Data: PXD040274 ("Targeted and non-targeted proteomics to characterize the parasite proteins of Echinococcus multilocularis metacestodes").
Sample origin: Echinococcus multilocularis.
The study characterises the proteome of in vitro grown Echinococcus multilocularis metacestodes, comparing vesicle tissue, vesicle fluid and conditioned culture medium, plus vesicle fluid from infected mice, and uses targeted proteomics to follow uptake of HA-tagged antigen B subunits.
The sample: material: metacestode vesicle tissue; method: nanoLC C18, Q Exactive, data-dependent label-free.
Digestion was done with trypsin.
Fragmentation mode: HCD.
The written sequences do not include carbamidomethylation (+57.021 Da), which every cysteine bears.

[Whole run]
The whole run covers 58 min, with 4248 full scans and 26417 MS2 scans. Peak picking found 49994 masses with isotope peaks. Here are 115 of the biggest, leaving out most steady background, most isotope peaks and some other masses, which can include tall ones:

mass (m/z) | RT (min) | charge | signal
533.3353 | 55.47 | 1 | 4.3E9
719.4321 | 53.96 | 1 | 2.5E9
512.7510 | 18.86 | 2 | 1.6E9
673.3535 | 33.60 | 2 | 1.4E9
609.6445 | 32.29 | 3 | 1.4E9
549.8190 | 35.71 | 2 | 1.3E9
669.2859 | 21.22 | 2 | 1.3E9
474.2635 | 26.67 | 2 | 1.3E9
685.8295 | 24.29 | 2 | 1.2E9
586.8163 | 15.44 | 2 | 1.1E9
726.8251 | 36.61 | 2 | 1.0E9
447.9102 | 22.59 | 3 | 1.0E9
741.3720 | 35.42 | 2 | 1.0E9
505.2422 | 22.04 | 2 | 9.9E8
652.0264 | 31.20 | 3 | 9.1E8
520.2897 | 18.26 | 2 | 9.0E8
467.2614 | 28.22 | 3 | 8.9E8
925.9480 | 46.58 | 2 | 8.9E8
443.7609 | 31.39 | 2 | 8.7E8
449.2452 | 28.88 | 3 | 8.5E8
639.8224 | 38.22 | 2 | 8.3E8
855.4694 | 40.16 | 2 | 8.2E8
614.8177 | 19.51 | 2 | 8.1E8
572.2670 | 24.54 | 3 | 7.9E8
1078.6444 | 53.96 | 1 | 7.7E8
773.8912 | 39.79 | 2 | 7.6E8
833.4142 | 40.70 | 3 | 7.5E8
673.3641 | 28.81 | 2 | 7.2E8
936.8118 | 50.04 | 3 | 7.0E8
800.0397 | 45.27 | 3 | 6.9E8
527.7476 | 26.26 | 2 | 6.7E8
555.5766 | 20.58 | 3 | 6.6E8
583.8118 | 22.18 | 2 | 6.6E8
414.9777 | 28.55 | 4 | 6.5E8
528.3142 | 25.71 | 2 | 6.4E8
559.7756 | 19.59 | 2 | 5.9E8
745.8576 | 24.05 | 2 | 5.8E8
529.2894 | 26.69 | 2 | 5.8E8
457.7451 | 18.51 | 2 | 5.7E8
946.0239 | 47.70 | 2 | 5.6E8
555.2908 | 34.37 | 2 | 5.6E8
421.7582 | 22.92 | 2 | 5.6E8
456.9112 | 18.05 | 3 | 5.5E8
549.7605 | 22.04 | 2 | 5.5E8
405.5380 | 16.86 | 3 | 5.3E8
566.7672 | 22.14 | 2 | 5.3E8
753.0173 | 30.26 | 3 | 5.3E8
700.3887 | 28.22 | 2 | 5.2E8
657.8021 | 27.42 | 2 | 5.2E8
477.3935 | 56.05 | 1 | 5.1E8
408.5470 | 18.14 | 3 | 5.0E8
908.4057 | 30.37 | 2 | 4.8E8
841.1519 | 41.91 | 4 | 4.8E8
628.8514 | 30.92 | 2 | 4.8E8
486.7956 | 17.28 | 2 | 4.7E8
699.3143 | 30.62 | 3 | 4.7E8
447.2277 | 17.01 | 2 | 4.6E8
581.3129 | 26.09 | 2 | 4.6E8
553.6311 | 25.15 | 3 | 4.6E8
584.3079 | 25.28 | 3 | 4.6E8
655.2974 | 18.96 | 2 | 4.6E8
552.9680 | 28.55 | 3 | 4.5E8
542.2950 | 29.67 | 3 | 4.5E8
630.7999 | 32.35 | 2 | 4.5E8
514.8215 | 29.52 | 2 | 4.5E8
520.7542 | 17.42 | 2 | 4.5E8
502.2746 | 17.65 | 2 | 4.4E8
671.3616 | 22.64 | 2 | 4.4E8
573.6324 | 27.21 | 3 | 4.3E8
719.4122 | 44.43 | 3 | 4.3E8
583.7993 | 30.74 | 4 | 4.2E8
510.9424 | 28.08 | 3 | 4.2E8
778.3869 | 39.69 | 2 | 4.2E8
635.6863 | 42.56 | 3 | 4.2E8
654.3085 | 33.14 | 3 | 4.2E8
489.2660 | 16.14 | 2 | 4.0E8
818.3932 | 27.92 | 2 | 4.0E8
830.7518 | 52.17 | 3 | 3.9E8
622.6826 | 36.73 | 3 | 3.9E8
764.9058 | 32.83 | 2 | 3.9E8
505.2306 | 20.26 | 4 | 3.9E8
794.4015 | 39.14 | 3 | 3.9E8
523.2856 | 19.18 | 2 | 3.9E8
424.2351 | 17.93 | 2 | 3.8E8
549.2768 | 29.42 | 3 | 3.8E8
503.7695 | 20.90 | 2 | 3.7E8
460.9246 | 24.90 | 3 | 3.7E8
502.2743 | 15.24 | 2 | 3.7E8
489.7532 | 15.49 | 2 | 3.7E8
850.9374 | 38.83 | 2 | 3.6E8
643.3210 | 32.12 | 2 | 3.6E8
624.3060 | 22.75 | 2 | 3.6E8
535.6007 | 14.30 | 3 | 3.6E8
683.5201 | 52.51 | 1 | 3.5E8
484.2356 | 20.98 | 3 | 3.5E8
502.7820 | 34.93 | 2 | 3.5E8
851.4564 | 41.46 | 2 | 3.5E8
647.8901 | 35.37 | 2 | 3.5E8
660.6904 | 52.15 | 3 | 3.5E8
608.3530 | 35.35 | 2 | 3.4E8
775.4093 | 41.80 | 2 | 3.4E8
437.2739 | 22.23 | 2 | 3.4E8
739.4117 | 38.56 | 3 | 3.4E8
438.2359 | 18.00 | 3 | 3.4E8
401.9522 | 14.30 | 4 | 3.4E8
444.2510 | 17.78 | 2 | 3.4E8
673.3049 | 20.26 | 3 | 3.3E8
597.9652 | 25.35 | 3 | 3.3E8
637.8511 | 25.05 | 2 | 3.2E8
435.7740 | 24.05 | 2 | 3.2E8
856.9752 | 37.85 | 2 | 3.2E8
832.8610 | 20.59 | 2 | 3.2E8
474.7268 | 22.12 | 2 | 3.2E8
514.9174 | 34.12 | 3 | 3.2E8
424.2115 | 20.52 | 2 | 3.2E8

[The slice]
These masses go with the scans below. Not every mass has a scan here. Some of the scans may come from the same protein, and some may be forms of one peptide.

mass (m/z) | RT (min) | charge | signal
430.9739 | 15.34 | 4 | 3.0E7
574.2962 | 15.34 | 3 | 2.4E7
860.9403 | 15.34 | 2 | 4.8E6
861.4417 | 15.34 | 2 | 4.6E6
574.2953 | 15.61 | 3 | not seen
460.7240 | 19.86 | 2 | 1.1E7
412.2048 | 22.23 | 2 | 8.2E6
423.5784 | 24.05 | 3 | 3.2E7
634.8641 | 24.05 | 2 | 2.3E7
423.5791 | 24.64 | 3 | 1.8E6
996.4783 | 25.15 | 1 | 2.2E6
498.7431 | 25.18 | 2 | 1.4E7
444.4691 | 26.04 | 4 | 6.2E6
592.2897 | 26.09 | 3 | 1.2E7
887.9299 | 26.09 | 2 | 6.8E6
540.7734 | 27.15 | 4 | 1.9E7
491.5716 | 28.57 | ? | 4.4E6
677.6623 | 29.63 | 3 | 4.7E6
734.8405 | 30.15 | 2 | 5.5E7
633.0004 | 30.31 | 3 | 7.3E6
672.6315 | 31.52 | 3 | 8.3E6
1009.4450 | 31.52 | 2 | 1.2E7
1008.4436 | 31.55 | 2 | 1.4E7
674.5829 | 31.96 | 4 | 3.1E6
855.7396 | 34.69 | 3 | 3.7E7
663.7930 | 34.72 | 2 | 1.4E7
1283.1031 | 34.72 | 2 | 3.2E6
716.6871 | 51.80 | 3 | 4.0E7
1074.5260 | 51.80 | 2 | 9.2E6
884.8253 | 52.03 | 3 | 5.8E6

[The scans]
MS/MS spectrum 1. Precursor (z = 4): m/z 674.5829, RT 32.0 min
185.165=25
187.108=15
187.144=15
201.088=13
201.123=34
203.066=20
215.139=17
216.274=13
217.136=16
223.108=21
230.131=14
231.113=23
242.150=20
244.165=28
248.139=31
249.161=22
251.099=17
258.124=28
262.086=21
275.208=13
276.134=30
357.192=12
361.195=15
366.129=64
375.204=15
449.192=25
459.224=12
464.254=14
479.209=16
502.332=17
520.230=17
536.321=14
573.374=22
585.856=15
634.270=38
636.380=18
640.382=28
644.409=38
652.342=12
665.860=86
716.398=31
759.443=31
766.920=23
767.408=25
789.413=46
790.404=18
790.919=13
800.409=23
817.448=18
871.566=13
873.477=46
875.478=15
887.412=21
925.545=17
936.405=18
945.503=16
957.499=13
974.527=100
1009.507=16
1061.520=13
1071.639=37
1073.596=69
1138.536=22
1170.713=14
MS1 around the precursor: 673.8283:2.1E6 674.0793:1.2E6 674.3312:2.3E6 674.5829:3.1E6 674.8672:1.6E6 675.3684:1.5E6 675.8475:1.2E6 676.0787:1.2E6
Ions assigned: 203.07 is b2, 275.21 is y2, 366.13 is b3, 479.21 is b4, 536.32 is y9 2+, 585.86 is y10 2+, 636.38 is y11 2+, 716.40 is y12 2+, 766.92 is y13 2+, 817.45 is y14 2+, 871.57 is y7, 1071.64 is y9, 1170.71 is y10
Top hit: SDYLQSSDYTTCTVAEVRPMLKK picked at isotope +3 (0.99)
From: Alpha actinin sarcomeric (EmuJ_000856100, A0A068Y8Y2)

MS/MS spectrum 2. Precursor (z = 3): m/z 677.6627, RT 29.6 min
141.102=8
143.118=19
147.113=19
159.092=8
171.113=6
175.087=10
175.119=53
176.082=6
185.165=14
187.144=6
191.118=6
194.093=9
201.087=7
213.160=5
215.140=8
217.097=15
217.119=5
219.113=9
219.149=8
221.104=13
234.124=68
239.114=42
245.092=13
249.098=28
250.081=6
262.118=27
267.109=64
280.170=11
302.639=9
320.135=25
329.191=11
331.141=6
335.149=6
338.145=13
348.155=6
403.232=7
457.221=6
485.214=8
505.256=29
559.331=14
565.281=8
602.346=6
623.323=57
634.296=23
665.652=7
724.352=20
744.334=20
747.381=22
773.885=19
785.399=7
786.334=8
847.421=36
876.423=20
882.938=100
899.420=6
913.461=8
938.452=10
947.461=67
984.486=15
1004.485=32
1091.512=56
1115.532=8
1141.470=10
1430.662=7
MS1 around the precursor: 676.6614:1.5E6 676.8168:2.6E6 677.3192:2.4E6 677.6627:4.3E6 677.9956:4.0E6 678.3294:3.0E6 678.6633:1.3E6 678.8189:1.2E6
Ions assigned: 175.12 is y1, 191.12 is internal AF-CO, 201.09 is internal EA, 219.11 is internal AF, 239.11 is a2, 249.10 is b2-H2O, 267.11 is b2, 280.17 is y4 2+, 320.14 is b3-H2O, 331.14 is internal MAQ, 338.15 is b3, 348.16 is internal EAF, 403.23 is y3, 457.22 is a4, 485.21 is b4, 559.33 is y4, 565.28 is y14 3+, 623.32 is y10 2+, 724.35 is y12 2+, 773.89 is y13 2+, 786.33 is b7, 847.42 is y14 2+, 882.94 is y15 2+, 899.42 is b8, 938.45 is y16-H2O 2+, 947.46 is y16 2+, 984.49 is y8-NH3, 1115.53 is y9-NH3, 1430.66 is y12-NH3
Top hit: HEAFVSDLMAQQDRVER (0.99)
From: Alpha actinin sarcomeric (EmuJ_000856100, A0A068Y8Y2)
Looks chimeric with: NFSGAEIEGLCR [z=2] - 262.12 is b2, 335.15 is y2, 505.26 is y4, 634.30 is y5, 747.38 is y6, 876.42 is y7, 1004.49 is y9, 1091.51 is y10

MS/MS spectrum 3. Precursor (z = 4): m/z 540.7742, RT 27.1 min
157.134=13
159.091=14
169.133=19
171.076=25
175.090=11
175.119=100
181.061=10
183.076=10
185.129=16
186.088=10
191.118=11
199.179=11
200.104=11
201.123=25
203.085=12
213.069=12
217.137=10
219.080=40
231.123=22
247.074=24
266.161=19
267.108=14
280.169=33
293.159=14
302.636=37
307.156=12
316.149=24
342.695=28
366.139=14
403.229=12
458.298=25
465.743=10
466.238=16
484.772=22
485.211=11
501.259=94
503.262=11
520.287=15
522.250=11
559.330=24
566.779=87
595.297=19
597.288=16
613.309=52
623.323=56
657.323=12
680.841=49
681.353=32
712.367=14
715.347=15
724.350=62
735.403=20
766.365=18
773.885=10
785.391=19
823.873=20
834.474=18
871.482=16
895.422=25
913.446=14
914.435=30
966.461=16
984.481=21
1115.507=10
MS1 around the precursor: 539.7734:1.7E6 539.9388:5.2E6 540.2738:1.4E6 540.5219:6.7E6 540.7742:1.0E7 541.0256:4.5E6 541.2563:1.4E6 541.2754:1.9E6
Ions assigned: 175.09 is internal MA-CO, 175.12 is y1, 200.10 is internal AQ, 203.09 is internal MA, 266.16 is b2, 267.11 is internal HE, 280.17 is y4 2+, 307.16 is b5 2+, 316.15 is internal SDL, 403.23 is y3, 465.74 is y7 2+, 466.24 is b4, 485.21 is internal HEAF, 501.26 is y8 2+, 559.33 is y4, 566.78 is y9 2+, 595.30 is b5-H2O, 613.31 is b5, 623.32 is y10 2+, 657.32 is y5-NH3, 680.84 is y11 2+, 712.37 is b6, 715.35 is y12-H2O 2+, 724.35 is y12 2+, 773.89 is y13 2+, 785.39 is y6-NH3, 913.45 is y7-NH3, 914.44 is b8, 984.48 is y8-NH3
Top hit: KHEAFVSDLMAQQDRVER picked at isotope +1 (0.99)
From: Alpha actinin sarcomeric (EmuJ_000856100, A0A068Y8Y2)

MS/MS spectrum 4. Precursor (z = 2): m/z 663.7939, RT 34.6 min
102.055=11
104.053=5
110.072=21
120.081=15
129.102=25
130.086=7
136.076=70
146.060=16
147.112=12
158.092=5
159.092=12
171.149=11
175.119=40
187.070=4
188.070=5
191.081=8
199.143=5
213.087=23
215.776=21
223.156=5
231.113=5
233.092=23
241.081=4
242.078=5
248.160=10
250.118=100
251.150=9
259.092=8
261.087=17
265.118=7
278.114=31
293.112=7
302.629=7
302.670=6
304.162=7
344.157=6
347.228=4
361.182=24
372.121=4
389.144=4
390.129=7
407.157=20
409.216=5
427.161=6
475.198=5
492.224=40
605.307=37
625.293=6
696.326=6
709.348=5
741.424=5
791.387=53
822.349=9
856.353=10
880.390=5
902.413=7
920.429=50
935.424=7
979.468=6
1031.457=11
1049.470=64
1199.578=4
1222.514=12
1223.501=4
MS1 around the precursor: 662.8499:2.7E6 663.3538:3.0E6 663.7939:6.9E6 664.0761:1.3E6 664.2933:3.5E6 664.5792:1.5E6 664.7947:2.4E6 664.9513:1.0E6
Ions assigned: 102.06 is immonium E, 104.05 is immonium M, 136.08 is immonium Y, 158.09 is y1-NH3, 159.09 is immonium W, 175.12 is y1, 187.07 is internal GE, 241.08 is internal EE-H2O, 250.12 is a2, 259.09 is internal EE, 261.09 is b2-NH3, 265.12 is internal YE-CO, 278.11 is b2, 293.11 is internal YE, 304.16 is y2, 344.16 is y3-NH3, 361.18 is y3, 389.14 is b3-H2O, 390.13 is b3-NH3, 407.16 is b3, 475.20 is y4-NH3, 492.22 is y4, 605.31 is y5, 791.39 is y6, 902.41 is y7-H2O, 920.43 is y7, 1031.46 is y8-H2O, 1049.47 is y8
Top hit: NYEEWLMGER (0.99)
From: Alpha actinin sarcomeric (EmuJ_000856100, A0A068Y8Y2)

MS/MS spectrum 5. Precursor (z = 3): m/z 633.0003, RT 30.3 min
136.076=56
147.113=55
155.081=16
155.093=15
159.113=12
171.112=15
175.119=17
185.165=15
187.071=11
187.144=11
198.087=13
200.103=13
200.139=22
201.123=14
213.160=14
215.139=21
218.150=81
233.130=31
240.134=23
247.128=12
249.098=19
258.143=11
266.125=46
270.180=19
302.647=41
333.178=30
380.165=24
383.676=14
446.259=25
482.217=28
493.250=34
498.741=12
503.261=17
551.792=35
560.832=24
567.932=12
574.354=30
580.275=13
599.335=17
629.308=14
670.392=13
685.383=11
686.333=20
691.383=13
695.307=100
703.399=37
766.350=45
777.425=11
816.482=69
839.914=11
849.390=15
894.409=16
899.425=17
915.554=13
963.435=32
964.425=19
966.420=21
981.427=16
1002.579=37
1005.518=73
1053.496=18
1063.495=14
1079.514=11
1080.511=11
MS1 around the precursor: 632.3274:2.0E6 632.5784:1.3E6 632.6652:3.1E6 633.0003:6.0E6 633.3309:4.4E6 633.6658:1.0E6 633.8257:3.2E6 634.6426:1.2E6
Ions assigned: 147.11 is y1, 185.17 is internal VL-CO, 187.07 is internal DA, 200.10 is internal AQ, 200.14 is y2-H2O, 201.12 is y2-NH3, 213.16 is internal VL, 218.15 is y2, 240.13 is internal EK-H2O, 247.13 is b4 2+, 249.10 is b2-NH3, 258.14 is internal EK, 266.13 is b2, 333.18 is y3, 380.17 is b3, 383.68 is b7 2+, 446.26 is y4, 482.22 is b9-H2O 2+, 493.25 is b4, 574.35 is y5, 580.28 is b5, 685.38 is y6-H2O, 695.31 is b6, 703.40 is y6, 766.35 is b7, 816.48 is y7, 839.91 is b15 2+, 894.41 is b8, 915.55 is y8, 963.44 is b9-H2O, 964.43 is b9-NH3, 981.43 is b9, 1002.58 is y9, 1063.50 is b10-NH3, 1080.51 is b10
Top hit: HQNLSDAQSVLEKIDAK picked at isotope +1 (0.99)
From: Alpha actinin sarcomeric (EmuJ_000856100, A0A068Y8Y2)

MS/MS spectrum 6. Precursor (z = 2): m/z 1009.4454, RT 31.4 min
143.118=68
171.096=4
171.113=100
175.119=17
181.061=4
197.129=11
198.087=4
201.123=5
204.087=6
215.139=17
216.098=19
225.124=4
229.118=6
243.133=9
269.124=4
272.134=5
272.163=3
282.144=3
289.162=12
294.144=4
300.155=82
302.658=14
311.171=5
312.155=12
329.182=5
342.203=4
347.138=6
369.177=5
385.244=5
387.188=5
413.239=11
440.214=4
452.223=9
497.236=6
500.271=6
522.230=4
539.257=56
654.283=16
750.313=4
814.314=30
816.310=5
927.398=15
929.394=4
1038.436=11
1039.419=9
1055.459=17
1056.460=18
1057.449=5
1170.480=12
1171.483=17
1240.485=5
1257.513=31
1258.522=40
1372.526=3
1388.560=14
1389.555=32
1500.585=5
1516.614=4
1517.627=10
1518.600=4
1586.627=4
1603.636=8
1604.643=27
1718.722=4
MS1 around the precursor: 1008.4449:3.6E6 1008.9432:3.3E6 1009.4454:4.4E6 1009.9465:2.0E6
Ions assigned: 143.12 is a2, 171.11 is b2, 175.12 is y1, 198.09 is internal SQ-H2O, 201.12 is internal IS, 215.14 is internal EI-CO, 216.10 is internal SQ, 225.12 is internal EI-H2O, 229.12 is internal VE, 243.13 is internal EI, 272.13 is y2-NH3, 272.16 is a3, 282.14 is b3-H2O, 289.16 is y2, 300.16 is b3, 311.17 is internal ISQ-H2O, 329.18 is internal ISQ, 342.20 is internal VEI, 347.14 is internal SQM, 385.24 is a4, 413.24 is b4, 452.22 is y3, 500.27 is b5, 522.23 is y4-NH3, 539.26 is y4, 654.28 is y5, 814.31 is y6, 927.40 is y7, 1038.44 is y8-NH3, 1055.46 is y8, 1056.46 is y8 M+1, 1170.48 is y9, 1171.48 is y9 M+1, 1240.49 is y10-NH3, 1257.51 is y10, 1258.52 is y10 M+1, 1388.56 is y11, 1389.56 is y11 M+1, 1516.61 is y12, 1517.63 is y12 M+1, 1586.63 is y13-NH3, 1603.64 is y13, 1604.64 is y13 M+1
Top hit: AVEISQMSDQLCDSYNR picked at isotope +2 (0.99)
From: Alpha actinin sarcomeric (EmuJ_000856100, A0A068Y8Y2)

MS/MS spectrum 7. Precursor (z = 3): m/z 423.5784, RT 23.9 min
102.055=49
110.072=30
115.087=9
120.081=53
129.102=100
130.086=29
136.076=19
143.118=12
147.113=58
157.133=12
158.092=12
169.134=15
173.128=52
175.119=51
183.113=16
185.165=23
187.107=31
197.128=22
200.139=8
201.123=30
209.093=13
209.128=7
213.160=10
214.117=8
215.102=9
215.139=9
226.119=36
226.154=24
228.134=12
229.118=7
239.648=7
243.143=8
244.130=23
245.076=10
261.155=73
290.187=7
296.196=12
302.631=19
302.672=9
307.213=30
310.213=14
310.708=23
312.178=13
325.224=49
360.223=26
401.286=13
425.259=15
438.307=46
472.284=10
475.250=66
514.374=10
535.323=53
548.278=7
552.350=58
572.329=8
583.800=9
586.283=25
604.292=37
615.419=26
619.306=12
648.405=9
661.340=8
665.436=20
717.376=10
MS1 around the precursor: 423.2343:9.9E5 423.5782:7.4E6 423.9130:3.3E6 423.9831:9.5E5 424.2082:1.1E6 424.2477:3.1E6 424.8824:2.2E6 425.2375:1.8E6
Ions assigned: 102.06 is immonium E, 129.10 is y1-H2O, 130.09 is y1-NH3, 147.11 is y1, 169.13 is internal PV-CO, 185.17 is internal VL-CO, 187.11 is internal DV-CO, 197.13 is internal PV, 200.14 is internal LN-CO, 209.13 is b2-NH3, 213.16 is internal VL, 214.12 is internal VN, 215.10 is internal DV, 226.15 is b2, 228.13 is internal LN, 243.14 is y2-H2O, 244.13 is y2-NH3, 245.08 is internal ED, 261.16 is y2, 307.21 is b3-H2O, 310.21 is internal PVL, 325.22 is b3, 360.22 is y3, 438.31 is b4, 475.25 is y4, 535.32 is b5-NH3, 552.35 is b5, 586.28 is y5-H2O, 604.29 is y5, 648.41 is b6-NH3, 665.44 is b6, 717.38 is y6
Top hit: KPVLNLEDVNK (0.99)
From: Alpha actinin sarcomeric (EmuJ_000856100, A0A068Y8Y2)

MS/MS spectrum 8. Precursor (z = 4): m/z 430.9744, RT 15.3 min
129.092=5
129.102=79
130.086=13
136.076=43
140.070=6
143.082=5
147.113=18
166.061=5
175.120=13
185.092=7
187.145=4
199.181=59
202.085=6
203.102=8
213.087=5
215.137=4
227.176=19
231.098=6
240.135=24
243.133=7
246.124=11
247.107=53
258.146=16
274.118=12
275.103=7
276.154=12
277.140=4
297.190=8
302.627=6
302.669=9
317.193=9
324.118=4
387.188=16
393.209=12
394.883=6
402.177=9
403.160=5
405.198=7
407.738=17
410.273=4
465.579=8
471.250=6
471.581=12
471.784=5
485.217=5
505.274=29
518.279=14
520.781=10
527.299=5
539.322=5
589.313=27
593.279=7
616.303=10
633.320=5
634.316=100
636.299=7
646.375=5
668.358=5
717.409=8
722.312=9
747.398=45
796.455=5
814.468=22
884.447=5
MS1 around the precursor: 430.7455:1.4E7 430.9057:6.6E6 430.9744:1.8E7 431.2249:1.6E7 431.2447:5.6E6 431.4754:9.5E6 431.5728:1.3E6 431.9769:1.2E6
Ions assigned: 129.10 is y1-H2O, 130.09 is y1-NH3, 136.08 is immonium Y, 147.11 is y1, 203.10 is y3 2+, 258.15 is y2-H2O, 274.12 is b2-H2O, 275.10 is b2-NH3, 276.15 is y2, 297.19 is internal KPA, 387.19 is y3-H2O, 402.18 is b3-H2O, 403.16 is b3-NH3, 405.20 is y3, 407.74 is y7 2+, 410.27 is internal PAKI, 471.78 is y8 2+, 518.28 is y4, 527.30 is y9-H2O 2+, 539.32 is internal PAKIE, 646.38 is y5, 668.36 is internal PAKIEE, 717.41 is y6, 796.46 is y7-H2O, 814.47 is y7
Top hit: QYQTEEKPAKIEEK (0.99)
From: Alpha actinin sarcomeric (EmuJ_000856100, A0A068Y8Y2)

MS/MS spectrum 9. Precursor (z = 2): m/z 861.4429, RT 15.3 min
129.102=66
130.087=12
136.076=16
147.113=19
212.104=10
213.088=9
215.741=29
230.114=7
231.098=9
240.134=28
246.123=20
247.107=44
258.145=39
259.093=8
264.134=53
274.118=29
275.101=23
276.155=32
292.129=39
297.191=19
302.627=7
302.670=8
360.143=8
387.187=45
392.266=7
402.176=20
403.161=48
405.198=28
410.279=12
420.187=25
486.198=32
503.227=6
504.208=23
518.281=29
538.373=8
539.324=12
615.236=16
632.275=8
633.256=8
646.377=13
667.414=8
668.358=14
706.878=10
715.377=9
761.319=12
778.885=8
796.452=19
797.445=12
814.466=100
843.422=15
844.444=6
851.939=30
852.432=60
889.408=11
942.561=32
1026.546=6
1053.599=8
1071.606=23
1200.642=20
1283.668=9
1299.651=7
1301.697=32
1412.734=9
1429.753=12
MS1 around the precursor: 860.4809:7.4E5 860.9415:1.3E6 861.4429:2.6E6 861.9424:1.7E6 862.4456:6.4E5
Ions assigned: 129.10 is y1-H2O, 130.09 is y1-NH3, 136.08 is immonium Y, 147.11 is y1, 212.10 is internal QT-H2O, 213.09 is internal TE-H2O, 230.11 is internal QT, 231.10 is internal TE, 258.15 is y2-H2O, 259.09 is internal EE, 264.13 is a2, 274.12 is b2-H2O, 275.10 is b2-NH3, 276.16 is y2, 292.13 is b2, 297.19 is internal KPA, 360.14 is internal TEE, 387.19 is y3-H2O, 402.18 is b3-H2O, 403.16 is b3-NH3, 405.20 is y3, 410.28 is internal PAKI, 420.19 is b3, 503.23 is b4-H2O, 504.21 is b4-NH3, 518.28 is y4, 633.26 is b5-NH3, 646.38 is y5, 668.36 is internal PAKIEE, 715.38 is y12 2+, 778.89 is b13-H2O 2+, 796.45 is y7-H2O, 797.45 is y7-NH3, 814.47 is y7, 851.94 is precursor-H2O 2+, 852.43 is precursor-NH3 2+, 889.41 is b7-H2O, 942.56 is y8, 1053.60 is y9-H2O, 1071.61 is y9, 1200.64 is y10, 1299.65 is b11-NH3, 1301.70 is y11, 1412.73 is y12-NH3, 1429.75 is y12
Top hit: QYQTEEKPAKIEEK picked at isotope +1 (0.99)
From: Alpha actinin sarcomeric (EmuJ_000856100, A0A068Y8Y2)

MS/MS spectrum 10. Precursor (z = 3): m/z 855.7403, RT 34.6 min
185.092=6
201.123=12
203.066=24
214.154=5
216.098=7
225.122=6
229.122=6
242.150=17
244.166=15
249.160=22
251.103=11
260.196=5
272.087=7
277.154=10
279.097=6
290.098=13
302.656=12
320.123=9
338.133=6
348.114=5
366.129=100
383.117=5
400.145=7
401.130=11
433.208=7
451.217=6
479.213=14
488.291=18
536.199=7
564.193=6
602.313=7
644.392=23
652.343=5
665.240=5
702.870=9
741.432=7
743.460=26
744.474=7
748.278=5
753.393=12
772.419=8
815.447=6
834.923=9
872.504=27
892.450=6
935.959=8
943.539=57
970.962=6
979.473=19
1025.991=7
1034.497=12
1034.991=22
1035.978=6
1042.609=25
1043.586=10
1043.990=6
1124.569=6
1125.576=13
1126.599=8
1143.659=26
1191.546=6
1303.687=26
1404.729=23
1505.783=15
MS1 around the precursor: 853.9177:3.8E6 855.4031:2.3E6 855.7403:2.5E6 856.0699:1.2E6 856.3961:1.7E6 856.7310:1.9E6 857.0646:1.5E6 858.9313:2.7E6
Ions assigned: 201.12 is internal TV, 203.07 is b2, 214.15 is internal LQ-CO, 216.10 is internal QS, 242.15 is internal LQ, 249.16 is internal YL-CO, 251.10 is internal DY-CO, 260.20 is y2, 272.09 is internal SSD-H2O, 277.15 is internal YL, 279.10 is internal DY, 290.10 is internal SSD, 338.13 is a3, 366.13 is b3, 451.22 is a4, 479.21 is b4, 488.29 is y4, 644.39 is y5, 652.34 is y11 2+, 702.87 is y12 2+, 743.46 is y6, 753.39 is y13 2+, 834.92 is y14 2+, 872.50 is y7, 935.96 is y16 2+, 943.54 is y8, 970.96 is y17-NH3 2+, 979.47 is y17 2+, 1034.50 is y18-H2O 2+, 1034.99 is y18-NH3 2+, 1042.61 is y9, 1143.66 is y10, 1303.69 is y11, 1404.73 is y12, 1505.78 is y13
Top hit: SDYLQSSDYTTCTVAEVRPMLK picked at isotope +1 (0.98)
From: Alpha actinin sarcomeric (EmuJ_000856100, A0A068Y8Y2)

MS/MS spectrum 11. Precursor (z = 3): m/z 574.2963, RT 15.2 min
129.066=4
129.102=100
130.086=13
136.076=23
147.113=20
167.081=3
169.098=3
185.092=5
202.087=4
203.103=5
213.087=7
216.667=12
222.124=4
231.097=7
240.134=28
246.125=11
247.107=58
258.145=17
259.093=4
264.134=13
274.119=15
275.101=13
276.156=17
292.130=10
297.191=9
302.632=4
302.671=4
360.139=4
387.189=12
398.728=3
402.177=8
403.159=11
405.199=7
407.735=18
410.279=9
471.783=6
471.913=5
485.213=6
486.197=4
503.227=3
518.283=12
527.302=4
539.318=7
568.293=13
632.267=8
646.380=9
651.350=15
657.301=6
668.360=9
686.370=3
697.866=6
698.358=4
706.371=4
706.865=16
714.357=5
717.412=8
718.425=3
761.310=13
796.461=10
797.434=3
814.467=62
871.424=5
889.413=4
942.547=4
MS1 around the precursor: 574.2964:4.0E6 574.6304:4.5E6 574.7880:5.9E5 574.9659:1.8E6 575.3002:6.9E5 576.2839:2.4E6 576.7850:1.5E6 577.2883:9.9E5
The same neutral mass as scan 8, at another charge and at about the same time. The peaks in common include that scan's y3, y3 2+, y4, y5, y6, y7, y7 2+ and y8 2+.
Ions assigned: 129.10 is y1-H2O, 130.09 is y1-NH3, 136.08 is immonium Y, 147.11 is y1, 169.10 is internal PA, 203.10 is y3 2+, 213.09 is internal TE-H2O, 231.10 is internal TE, 258.15 is y2-H2O, 259.09 is internal EE, 264.13 is a2, 274.12 is b2-H2O, 275.10 is b2-NH3, 276.16 is y2, 292.13 is b2, 297.19 is internal KPA, 360.14 is internal TEE, 387.19 is y3-H2O, 398.73 is y7-H2O 2+, 402.18 is b3-H2O, 403.16 is b3-NH3, 405.20 is y3, 407.74 is y7 2+, 410.28 is internal PAKI, 471.78 is y8 2+, 503.23 is b4-H2O, 518.28 is y4, 527.30 is y9-H2O 2+, 539.32 is internal PAKIE, 568.29 is precursor-H2O 3+, 632.27 is b5-H2O, 646.38 is y5, 651.35 is y11 2+, 668.36 is internal PAKIEE, 706.37 is y12-H2O 2+, 706.87 is y12-NH3 2+, 714.36 is b12-H2O 2+, 717.41 is y6, 761.31 is b6-H2O, 796.46 is y7-H2O, 797.43 is y7-NH3, 814.47 is y7, 889.41 is b7-H2O
Top hit: QYQTEEKPAKIEEK (0.99)
From: Alpha actinin sarcomeric (EmuJ_000856100, A0A068Y8Y2)

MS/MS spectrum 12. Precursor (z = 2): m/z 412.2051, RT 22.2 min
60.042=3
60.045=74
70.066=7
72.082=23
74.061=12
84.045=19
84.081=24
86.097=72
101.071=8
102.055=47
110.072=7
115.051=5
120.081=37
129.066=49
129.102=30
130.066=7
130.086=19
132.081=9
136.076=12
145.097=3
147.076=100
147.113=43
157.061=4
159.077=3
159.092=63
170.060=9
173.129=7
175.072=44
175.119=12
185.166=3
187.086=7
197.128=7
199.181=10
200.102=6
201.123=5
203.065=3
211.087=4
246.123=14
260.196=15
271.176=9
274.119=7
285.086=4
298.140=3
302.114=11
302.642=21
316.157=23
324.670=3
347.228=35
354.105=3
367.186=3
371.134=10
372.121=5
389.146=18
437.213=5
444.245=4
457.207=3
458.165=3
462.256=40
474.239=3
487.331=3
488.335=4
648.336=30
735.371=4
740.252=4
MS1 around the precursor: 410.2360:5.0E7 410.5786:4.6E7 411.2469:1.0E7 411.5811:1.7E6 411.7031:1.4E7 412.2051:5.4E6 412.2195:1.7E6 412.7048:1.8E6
Ions assigned: 60.05 is a1, 84.08 is immonium K-NH3, 86.10 is immonium L/I, 129.10 is y1-H2O, 130.09 is y1-NH3, 147.08 is a2, 147.11 is y1, 157.06 is b2-H2O, 159.09 is immonium W, 173.13 is internal SL-CO, 175.07 is b2, 201.12 is internal SL, 203.07 is internal DS, 246.12 is internal SW-CO, 260.20 is y2, 274.12 is internal SW, 302.11 is internal WD, 316.16 is y5-NH3 2+, 324.67 is y5 2+, 347.23 is y3, 371.13 is internal SWD-H2O, 389.15 is internal SWD, 444.25 is y4-H2O, 458.17 is b4-H2O, 462.26 is y4, 648.34 is y5, 735.37 is y6
Top hit: SSWDSLK picked at isotope +1 (0.99)
From: Alpha actinin sarcomeric (EmuJ_000856100, A0A068Y8Y2)

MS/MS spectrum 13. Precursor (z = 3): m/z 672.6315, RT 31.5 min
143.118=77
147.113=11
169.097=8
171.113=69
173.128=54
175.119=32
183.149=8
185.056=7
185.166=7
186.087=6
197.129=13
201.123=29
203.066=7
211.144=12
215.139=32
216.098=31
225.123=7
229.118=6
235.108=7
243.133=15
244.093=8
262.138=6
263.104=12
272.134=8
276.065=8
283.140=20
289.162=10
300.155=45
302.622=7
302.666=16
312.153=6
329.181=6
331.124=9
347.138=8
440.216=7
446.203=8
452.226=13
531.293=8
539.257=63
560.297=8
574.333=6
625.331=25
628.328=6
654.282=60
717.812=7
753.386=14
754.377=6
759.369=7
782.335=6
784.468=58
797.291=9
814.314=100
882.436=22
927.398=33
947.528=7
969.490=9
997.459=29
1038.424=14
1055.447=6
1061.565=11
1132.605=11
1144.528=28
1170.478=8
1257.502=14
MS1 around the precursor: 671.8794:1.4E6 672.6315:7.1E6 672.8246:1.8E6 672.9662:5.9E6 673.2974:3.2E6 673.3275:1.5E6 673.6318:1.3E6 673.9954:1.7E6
Ions assigned: 143.12 is a2, 171.11 is b2, 173.13 is internal IS-CO, 175.12 is y1, 185.06 is internal SD-H2O, 201.12 is internal IS, 203.07 is internal SD, 215.14 is internal EI-CO, 216.10 is internal SQ, 225.12 is internal EI-H2O, 229.12 is internal VE, 243.13 is internal EI, 244.09 is internal DQ, 272.13 is y2-NH3, 276.07 is internal CD, 289.16 is y2, 300.16 is b3, 329.18 is internal ISQ, 331.12 is internal SDQ, 347.14 is internal SQM, 452.23 is y3, 539.26 is y4, 628.33 is b6, 654.28 is y5, 759.37 is b7, 797.29 is y6-NH3, 814.31 is y6, 927.40 is y7, 1038.42 is y8-NH3, 1055.45 is y8, 1170.48 is y9, 1257.50 is y10
Top hit: AVEISQMSDQLCDSYNR (0.99)
From: Alpha actinin sarcomeric (EmuJ_000856100, A0A068Y8Y2)
Looks chimeric with: LPANYPLLTGQR [z=2] - 211.14 is b2, 574.33 is y5, 784.47 is y7, 947.53 is y8, 1132.61 is y10

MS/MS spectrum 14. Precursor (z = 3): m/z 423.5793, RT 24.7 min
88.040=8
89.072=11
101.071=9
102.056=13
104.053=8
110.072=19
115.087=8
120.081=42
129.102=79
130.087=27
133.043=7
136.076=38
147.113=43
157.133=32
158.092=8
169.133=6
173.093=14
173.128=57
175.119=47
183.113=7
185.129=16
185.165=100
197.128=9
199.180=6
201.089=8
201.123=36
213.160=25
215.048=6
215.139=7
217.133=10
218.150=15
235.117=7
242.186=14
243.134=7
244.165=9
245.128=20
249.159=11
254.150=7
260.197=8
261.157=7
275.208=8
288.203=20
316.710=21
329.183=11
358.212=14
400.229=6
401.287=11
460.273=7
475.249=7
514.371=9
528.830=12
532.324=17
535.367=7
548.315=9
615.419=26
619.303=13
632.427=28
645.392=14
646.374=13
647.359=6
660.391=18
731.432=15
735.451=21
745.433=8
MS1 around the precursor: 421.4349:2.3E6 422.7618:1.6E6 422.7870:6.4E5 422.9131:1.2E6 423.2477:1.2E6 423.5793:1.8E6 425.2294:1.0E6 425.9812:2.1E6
The same precursor as scan 7. The peaks in common include scan 7's y1, y2 and y4.
Ions assigned: 88.04 is immonium D, 102.06 is immonium E, 129.10 is y1-H2O, 130.09 is y1-NH3, 147.11 is y1, 261.16 is y2, 475.25 is y4
Top hit: KPVLNLEDVNK (0.90)
From: Alpha actinin sarcomeric (EmuJ_000856100, A0A068Y8Y2)

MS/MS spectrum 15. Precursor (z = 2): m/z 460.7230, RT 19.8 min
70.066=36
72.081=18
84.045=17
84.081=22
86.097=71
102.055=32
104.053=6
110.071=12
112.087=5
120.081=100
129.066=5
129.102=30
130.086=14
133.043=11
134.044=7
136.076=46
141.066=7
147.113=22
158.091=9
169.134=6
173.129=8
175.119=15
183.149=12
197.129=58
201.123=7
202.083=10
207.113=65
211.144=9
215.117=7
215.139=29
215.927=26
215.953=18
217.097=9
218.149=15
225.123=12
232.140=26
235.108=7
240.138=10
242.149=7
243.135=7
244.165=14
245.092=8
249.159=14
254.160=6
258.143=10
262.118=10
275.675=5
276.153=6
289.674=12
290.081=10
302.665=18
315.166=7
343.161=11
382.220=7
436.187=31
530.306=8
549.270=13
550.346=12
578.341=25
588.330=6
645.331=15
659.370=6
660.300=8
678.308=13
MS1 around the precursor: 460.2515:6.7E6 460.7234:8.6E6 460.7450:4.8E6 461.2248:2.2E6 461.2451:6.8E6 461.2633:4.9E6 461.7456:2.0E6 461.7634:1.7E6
Ions assigned: 84.05 is immonium E-H2O, 84.08 is immonium K-NH3, 86.10 is immonium L/I, 102.06 is a1, 129.10 is y1-H2O, 130.09 is y1-NH3, 133.04 is immonium C(cam), 147.11 is y1, 215.14 is a2, 225.12 is b2-H2O, 243.14 is b2, 258.14 is y2-H2O, 276.15 is y2, 436.19 is y3, 549.27 is y4, 660.30 is y5-H2O, 678.31 is y5
Top hit: ELEICEK (0.99)
From: Alpha actinin sarcomeric (EmuJ_000856100, A0A068Y8Y2)

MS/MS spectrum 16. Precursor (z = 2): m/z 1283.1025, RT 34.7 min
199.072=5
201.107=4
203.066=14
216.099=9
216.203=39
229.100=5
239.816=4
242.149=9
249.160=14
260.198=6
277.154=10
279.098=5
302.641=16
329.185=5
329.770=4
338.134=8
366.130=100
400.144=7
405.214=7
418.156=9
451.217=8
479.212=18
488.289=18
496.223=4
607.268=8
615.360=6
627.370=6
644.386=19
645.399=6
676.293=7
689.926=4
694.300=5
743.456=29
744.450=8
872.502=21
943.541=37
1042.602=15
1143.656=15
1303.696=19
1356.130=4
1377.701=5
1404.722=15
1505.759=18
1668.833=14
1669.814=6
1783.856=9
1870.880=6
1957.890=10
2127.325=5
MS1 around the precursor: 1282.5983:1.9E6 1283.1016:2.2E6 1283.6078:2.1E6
Ions assigned: 201.11 is internal PM-CO, 203.07 is b2, 216.10 is internal QS, 229.10 is internal PM, 242.15 is internal LQ, 249.16 is internal YL-CO, 260.20 is y2, 277.15 is internal YL, 279.10 is internal DY, 338.13 is a3, 366.13 is b3, 405.21 is internal YLQ, 418.16 is internal QSSD, 451.22 is a4, 479.21 is b4, 488.29 is y4, 607.27 is b5, 627.37 is y5-NH3, 644.39 is y5, 676.29 is b6-H2O, 694.30 is b6, 743.46 is y6, 872.50 is y7, 943.54 is y8, 1042.60 is y9, 1143.66 is y10, 1303.70 is y11, 1404.72 is y12, 1505.76 is y13, 1668.83 is y14, 1783.86 is y15, 1870.88 is y16, 1957.89 is y17
Top hit: SDYLQSSDYTTCTVAEVRPMLK picked at isotope +1 (0.99)
From: Alpha actinin sarcomeric (EmuJ_000856100, A0A068Y8Y2)

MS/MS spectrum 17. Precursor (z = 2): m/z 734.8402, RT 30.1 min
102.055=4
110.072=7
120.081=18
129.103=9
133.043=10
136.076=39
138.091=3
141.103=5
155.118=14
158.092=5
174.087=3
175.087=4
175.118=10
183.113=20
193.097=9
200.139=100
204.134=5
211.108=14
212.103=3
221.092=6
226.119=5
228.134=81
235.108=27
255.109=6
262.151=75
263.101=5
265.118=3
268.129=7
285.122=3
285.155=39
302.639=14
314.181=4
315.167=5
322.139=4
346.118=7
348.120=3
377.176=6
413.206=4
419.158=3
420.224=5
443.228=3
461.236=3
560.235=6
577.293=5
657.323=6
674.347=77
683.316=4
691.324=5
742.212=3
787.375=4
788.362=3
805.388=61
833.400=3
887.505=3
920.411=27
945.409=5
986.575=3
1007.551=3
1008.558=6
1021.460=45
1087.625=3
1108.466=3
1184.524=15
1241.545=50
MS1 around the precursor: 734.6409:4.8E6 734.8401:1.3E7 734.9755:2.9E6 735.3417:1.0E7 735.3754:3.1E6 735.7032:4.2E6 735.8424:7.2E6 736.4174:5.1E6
Ions assigned: 136.08 is immonium Y, 158.09 is y1-NH3, 175.12 is y1, 193.10 is internal GY-CO, 200.14 is a2, 211.11 is b2-NH3, 221.09 is internal GY, 228.13 is b2, 262.15 is y2, 265.12 is internal YT, 268.13 is b3-NH3, 285.16 is b3, 322.14 is internal GYT, 348.12 is internal TDM, 377.18 is y3, 577.29 is y5, 657.32 is y6-NH3, 674.35 is y6, 787.38 is y7-H2O, 788.36 is y7-NH3, 805.39 is y7, 920.41 is y8, 1021.46 is y9, 1184.52 is y10, 1241.55 is y11
Top hit: NLGYTDMPSIDSR (0.99)
From: Alpha actinin sarcomeric (EmuJ_000856100, A0A068Y8Y2)

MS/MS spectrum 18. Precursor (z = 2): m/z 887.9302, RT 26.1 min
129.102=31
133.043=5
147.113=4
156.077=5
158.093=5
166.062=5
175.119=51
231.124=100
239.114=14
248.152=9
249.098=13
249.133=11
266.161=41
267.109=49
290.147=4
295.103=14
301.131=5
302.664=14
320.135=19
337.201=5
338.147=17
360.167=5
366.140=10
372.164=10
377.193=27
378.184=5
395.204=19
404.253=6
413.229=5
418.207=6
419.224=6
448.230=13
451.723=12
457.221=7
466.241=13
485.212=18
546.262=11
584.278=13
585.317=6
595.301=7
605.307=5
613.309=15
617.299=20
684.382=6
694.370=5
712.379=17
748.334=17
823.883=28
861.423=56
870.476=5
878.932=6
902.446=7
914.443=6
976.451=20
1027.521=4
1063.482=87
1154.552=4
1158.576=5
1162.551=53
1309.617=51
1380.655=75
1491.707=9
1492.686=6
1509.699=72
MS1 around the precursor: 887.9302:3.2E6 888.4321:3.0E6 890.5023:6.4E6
Ions assigned: 158.09 is y1-NH3, 175.12 is y1, 239.11 is internal HE-CO, 248.15 is b2-H2O, 249.10 is internal HE-H2O, 249.13 is b2-NH3, 266.16 is b2, 267.11 is internal HE, 290.15 is y2, 320.14 is internal HEA-H2O, 338.15 is internal HEA, 377.19 is b3-H2O, 395.20 is b3, 418.21 is y3, 448.23 is b4-H2O, 466.24 is b4, 485.21 is internal HEAF, 546.26 is y4, 585.32 is a5, 595.30 is b5-H2O, 613.31 is b5, 617.30 is y5, 684.38 is a6, 694.37 is b6-H2O, 712.38 is b6, 748.33 is y6, 823.88 is y14 2+, 861.42 is y7, 878.93 is precursor-H2O 2+, 914.44 is b8, 976.45 is y8, 1027.52 is b9, 1063.48 is y9, 1162.55 is y10, 1309.62 is y11, 1380.66 is y12, 1492.69 is y13-NH3, 1509.70 is y13
Top hit: KHEAFVSDLMAQQDR (0.99)
From: Alpha actinin sarcomeric (EmuJ_000856100, A0A068Y8Y2)

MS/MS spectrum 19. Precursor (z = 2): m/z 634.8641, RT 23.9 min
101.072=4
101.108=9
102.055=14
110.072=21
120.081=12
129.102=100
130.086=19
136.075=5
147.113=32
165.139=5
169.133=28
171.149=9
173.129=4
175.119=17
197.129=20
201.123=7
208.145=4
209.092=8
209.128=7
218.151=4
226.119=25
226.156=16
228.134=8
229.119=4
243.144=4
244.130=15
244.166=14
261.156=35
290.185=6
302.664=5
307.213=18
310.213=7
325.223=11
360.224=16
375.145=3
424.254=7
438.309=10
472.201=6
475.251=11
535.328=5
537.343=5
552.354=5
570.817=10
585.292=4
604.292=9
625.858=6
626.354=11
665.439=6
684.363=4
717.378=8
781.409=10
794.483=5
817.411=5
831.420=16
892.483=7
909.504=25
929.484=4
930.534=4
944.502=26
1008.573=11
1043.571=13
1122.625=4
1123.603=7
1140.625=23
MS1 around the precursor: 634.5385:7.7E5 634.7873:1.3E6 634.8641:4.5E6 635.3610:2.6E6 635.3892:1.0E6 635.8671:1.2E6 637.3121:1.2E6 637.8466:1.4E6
Same neutral mass as scan 7, at another charge and at about the same time. Recurring here: scan 7's b5, b6, y1, y2, y3, y4, y5 and y6.
Ions assigned: 101.11 is a1, 102.06 is immonium E, 129.10 is y1-H2O, 130.09 is y1-NH3, 147.11 is y1, 169.13 is internal PV-CO, 197.13 is internal PV, 208.15 is b2-H2O, 209.13 is b2-NH3, 226.16 is b2, 228.13 is internal LN, 243.14 is y2-H2O, 244.13 is y2-NH3, 261.16 is y2, 307.21 is b3-H2O, 310.21 is internal PVL, 325.22 is b3, 360.22 is y3, 424.25 is internal PVLN, 438.31 is b4, 472.20 is internal NLED, 475.25 is y4, 535.33 is b5-NH3, 537.34 is internal PVLNL, 552.35 is b5, 570.82 is y10 2+, 604.29 is y5, 625.86 is precursor-H2O 2+, 626.35 is precursor-NH3 2+, 665.44 is b6, 717.38 is y6, 794.48 is b7, 831.42 is y7, 892.48 is b8-NH3, 909.50 is b8, 944.50 is y8, 1008.57 is b9, 1043.57 is y9, 1122.63 is b10, 1123.60 is y10-NH3, 1140.63 is y10
Top hit: KPVLNLEDVNK (0.99)
From: Alpha actinin sarcomeric (EmuJ_000856100, A0A068Y8Y2)

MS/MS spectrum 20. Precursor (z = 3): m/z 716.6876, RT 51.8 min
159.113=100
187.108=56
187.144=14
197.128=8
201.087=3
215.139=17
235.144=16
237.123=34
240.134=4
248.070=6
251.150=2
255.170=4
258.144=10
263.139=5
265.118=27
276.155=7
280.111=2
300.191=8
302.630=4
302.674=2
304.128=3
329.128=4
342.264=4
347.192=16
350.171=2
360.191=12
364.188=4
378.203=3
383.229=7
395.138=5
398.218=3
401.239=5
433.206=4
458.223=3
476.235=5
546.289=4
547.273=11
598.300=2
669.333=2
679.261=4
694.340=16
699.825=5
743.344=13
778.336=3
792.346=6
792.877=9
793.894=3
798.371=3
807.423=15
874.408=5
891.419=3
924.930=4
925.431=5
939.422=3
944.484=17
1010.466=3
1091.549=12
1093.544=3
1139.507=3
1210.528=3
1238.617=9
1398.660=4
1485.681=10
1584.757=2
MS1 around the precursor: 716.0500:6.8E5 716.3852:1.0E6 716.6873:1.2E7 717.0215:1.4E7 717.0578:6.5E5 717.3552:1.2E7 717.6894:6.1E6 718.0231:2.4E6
Ions assigned: 159.11 is a2, 187.11 is b2, 187.14 is internal IT-CO, 197.13 is internal IT-H2O, 201.09 is internal AE, 215.14 is internal IT, 235.14 is internal YV-CO, 237.12 is internal TY-CO, 248.07 is internal SC, 251.15 is internal HL, 258.14 is y2-H2O, 263.14 is internal YV, 265.12 is internal TY, 276.16 is y2, 300.19 is b3, 347.19 is y3, 350.17 is internal YVS, 360.19 is internal ITY-H2O, 364.19 is internal TYV, 378.20 is internal ITY, 383.23 is b4-H2O, 395.14 is internal SCF, 398.22 is internal FHL, 401.24 is b4, 458.22 is y4-H2O, 476.24 is y4, 547.27 is y5, 694.34 is y6, 699.83 is y11 2+, 743.34 is y12 2+, 792.88 is y13 2+, 807.42 is y7, 874.41 is y14 2+, 924.93 is y15 2+, 925.43 is y15 2+ M+1, 944.48 is y8, 1091.55 is y9, 1238.62 is y10, 1398.66 is y11, 1485.68 is y12, 1584.76 is y13
Top hit: SVITYVSCFFHLFAEAEK (0.99)
From: Alpha actinin sarcomeric (EmuJ_000856100, A0A068Y8Y2)

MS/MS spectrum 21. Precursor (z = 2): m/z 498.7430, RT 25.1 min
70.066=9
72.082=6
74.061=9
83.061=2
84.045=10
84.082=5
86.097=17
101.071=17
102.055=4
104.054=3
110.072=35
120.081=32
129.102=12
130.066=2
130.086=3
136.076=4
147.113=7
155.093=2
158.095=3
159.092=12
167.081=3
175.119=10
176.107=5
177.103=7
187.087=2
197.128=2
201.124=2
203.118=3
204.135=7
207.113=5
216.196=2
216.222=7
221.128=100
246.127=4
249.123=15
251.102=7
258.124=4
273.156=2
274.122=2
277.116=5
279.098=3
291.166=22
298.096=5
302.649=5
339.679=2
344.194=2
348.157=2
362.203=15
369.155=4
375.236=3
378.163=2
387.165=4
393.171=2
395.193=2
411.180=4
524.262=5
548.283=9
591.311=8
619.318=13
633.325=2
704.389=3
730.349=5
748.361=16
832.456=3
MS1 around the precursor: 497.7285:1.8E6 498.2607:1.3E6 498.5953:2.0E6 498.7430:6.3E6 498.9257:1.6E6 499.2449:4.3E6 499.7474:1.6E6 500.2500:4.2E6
Ions assigned: 74.06 is a1, 84.05 is immonium E-H2O, 84.08 is immonium K-NH3, 102.06 is immonium E, 120.08 is immonium F, 129.10 is y1-H2O, 130.09 is y1-NH3, 147.11 is y1, 159.09 is immonium W, 204.14 is y2, 221.13 is a2, 249.12 is b2, 258.12 is internal AW, 273.16 is y3-H2O, 277.12 is internal FE, 291.17 is y3, 344.19 is y4-H2O, 348.16 is internal FEA, 362.20 is y4, 369.16 is internal EAW-H2O, 378.16 is b3, 387.17 is internal EAW, 548.28 is y5, 619.32 is y6, 730.35 is y7-H2O, 748.36 is y7
Top hit: TFEAWASGK (0.99)
From: Alpha actinin sarcomeric (EmuJ_000856100, A0A068Y8Y2)

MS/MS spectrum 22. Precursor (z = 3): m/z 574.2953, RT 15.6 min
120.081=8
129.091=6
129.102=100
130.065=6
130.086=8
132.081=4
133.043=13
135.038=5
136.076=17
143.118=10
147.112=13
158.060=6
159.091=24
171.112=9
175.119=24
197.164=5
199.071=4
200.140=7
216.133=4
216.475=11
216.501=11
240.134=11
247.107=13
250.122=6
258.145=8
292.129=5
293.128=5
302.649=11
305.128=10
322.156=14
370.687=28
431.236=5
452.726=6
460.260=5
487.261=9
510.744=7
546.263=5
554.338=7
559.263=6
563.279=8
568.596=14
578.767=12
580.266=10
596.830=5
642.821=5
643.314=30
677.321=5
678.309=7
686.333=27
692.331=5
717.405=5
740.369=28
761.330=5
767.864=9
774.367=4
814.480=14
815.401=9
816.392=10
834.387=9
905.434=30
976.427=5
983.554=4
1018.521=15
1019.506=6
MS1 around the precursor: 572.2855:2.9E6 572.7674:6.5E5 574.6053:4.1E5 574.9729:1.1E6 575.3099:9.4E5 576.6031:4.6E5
The same precursor as scan 11 and at about the same time. Shared peaks include that scan's b2, y1, y6 and y7.
Ions assigned: 129.10 is y1-H2O, 130.09 is y1-NH3, 136.08 is immonium Y, 147.11 is y1, 258.15 is y2-H2O, 292.13 is b2, 717.41 is y6, 814.48 is y7
Top hit: QYQTEEKPAKIEEK (0.90)
From: Alpha actinin sarcomeric (EmuJ_000856100, A0A068Y8Y2)
Looks chimeric with: AKIQDKEGIPPDQQR [z=3] - 175.12 is y1, 200.14 is b2, 431.24 is y3, 546.26 is y4, 643.31 is y5, 740.37 is y6, 983.55 is b9

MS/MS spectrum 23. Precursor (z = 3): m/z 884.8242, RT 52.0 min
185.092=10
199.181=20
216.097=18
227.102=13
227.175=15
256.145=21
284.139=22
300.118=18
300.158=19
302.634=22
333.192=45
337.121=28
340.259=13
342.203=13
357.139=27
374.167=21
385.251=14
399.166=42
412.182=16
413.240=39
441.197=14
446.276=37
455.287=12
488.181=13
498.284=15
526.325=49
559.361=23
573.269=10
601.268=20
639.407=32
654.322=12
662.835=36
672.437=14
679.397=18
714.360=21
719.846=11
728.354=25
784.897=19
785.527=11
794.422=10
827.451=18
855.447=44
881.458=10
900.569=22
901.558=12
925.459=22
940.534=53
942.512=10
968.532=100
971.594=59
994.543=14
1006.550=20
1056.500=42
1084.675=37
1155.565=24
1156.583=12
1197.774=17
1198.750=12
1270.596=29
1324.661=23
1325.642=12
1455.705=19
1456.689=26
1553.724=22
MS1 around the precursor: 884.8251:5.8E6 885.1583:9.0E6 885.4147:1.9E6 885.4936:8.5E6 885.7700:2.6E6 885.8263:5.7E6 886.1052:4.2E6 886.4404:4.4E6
Ions assigned: 300.12 is internal PSD, 300.16 is internal IAD, 333.19 is y2, 340.26 is internal ILI, 342.20 is internal DIL, 357.14 is internal PSDG, 413.24 is internal LIAD, 446.28 is y3, 455.29 is internal DILI, 488.18 is internal PSDGM, 559.36 is y4, 601.27 is internal PSDGML, 654.32 is b12-NH3 2+, 662.84 is b12 2+, 719.85 is b13-NH3 2+, 728.35 is b13 2+, 784.90 is b14 2+, 785.53 is y6, 827.45 is a7, 855.45 is b7, 925.46 is b17-H2O 2+, 940.53 is a8, 968.53 is b8, 971.59 is y8, 1084.68 is y9, 1324.66 is b12, 1455.71 is b13
Top hit: LNNRPPYLPSDGMLIADILILWK (0.99)
From: Alpha actinin sarcomeric (EmuJ_000856100, A0A068Y8Y2)

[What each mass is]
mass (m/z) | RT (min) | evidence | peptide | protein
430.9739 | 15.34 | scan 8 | QYQTEEKPAKIEEK | Alpha actinin sarcomeric (A0A068Y8Y2)
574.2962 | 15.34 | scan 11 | QYQTEEKPAKIEEK | Alpha actinin sarcomeric (A0A068Y8Y2)
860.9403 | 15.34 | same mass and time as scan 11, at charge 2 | QYQTEEKPAKIEEK | Alpha actinin sarcomeric (A0A068Y8Y2)
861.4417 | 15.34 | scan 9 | QYQTEEKPAKIEEK picked at isotope +1 | Alpha actinin sarcomeric (A0A068Y8Y2)
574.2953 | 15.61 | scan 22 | QYQTEEKPAKIEEK | Alpha actinin sarcomeric (A0A068Y8Y2)
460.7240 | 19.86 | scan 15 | ELEICEK | Alpha actinin sarcomeric (A0A068Y8Y2)
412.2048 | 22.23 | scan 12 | SSWDSLK picked at isotope +1 | Alpha actinin sarcomeric (A0A068Y8Y2)
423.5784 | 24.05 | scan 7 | KPVLNLEDVNK | Alpha actinin sarcomeric (A0A068Y8Y2)
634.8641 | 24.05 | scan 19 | KPVLNLEDVNK | Alpha actinin sarcomeric (A0A068Y8Y2)
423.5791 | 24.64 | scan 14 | KPVLNLEDVNK | Alpha actinin sarcomeric (A0A068Y8Y2)
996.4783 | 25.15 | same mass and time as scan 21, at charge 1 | TFEAWASGK | Alpha actinin sarcomeric (A0A068Y8Y2)
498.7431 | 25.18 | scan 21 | TFEAWASGK | Alpha actinin sarcomeric (A0A068Y8Y2)
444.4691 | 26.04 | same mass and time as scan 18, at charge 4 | KHEAFVSDLMAQQDR | Alpha actinin sarcomeric (A0A068Y8Y2)
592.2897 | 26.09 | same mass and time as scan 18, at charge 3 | KHEAFVSDLMAQQDR | Alpha actinin sarcomeric (A0A068Y8Y2)
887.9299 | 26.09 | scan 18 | KHEAFVSDLMAQQDR | Alpha actinin sarcomeric (A0A068Y8Y2)
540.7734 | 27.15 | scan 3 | KHEAFVSDLMAQQDRVER picked at isotope +1 | Alpha actinin sarcomeric (A0A068Y8Y2)
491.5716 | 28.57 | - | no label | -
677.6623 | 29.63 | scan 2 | HEAFVSDLMAQQDRVER | Alpha actinin sarcomeric (A0A068Y8Y2)
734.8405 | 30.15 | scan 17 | NLGYTDMPSIDSR | Alpha actinin sarcomeric (A0A068Y8Y2)
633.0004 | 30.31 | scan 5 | HQNLSDAQSVLEKIDAK picked at isotope +1 | Alpha actinin sarcomeric (A0A068Y8Y2)
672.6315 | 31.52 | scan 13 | AVEISQMSDQLCDSYNR | Alpha actinin sarcomeric (A0A068Y8Y2)
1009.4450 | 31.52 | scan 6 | AVEISQMSDQLCDSYNR picked at isotope +2 | Alpha actinin sarcomeric (A0A068Y8Y2)
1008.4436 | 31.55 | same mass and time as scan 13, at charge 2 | AVEISQMSDQLCDSYNR | Alpha actinin sarcomeric (A0A068Y8Y2)
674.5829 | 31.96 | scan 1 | SDYLQSSDYTTCTVAEVRPMLKK picked at isotope +3 | Alpha actinin sarcomeric (A0A068Y8Y2)
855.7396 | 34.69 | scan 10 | SDYLQSSDYTTCTVAEVRPMLK picked at isotope +1 | Alpha actinin sarcomeric (A0A068Y8Y2)
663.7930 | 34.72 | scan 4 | NYEEWLMGER | Alpha actinin sarcomeric (A0A068Y8Y2)
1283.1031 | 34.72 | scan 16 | SDYLQSSDYTTCTVAEVRPMLK picked at isotope +1 | Alpha actinin sarcomeric (A0A068Y8Y2)
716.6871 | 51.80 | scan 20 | SVITYVSCFFHLFAEAEK | Alpha actinin sarcomeric (A0A068Y8Y2)
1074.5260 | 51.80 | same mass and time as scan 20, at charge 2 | SVITYVSCFFHLFAEAEK | Alpha actinin sarcomeric (A0A068Y8Y2)
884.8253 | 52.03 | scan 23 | LNNRPPYLPSDGMLIADILILWK | Alpha actinin sarcomeric (A0A068Y8Y2)

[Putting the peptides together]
- Scans 1, 2, 3, 4, 5, 6, 7, 8, 9, 10, 11, 12, 13, 14, 15, 16, 17, 18, 19, 20, 21, 22 and 23: 16 peptides of Alpha actinin sarcomeric (EmuJ_000856100, A0A068Y8Y2). These scans cover residues 250-267, 278-294, 314-324, 331-344, 360-399, 418-466, 476-488, 494-500 and 507-523 of its 958 residues.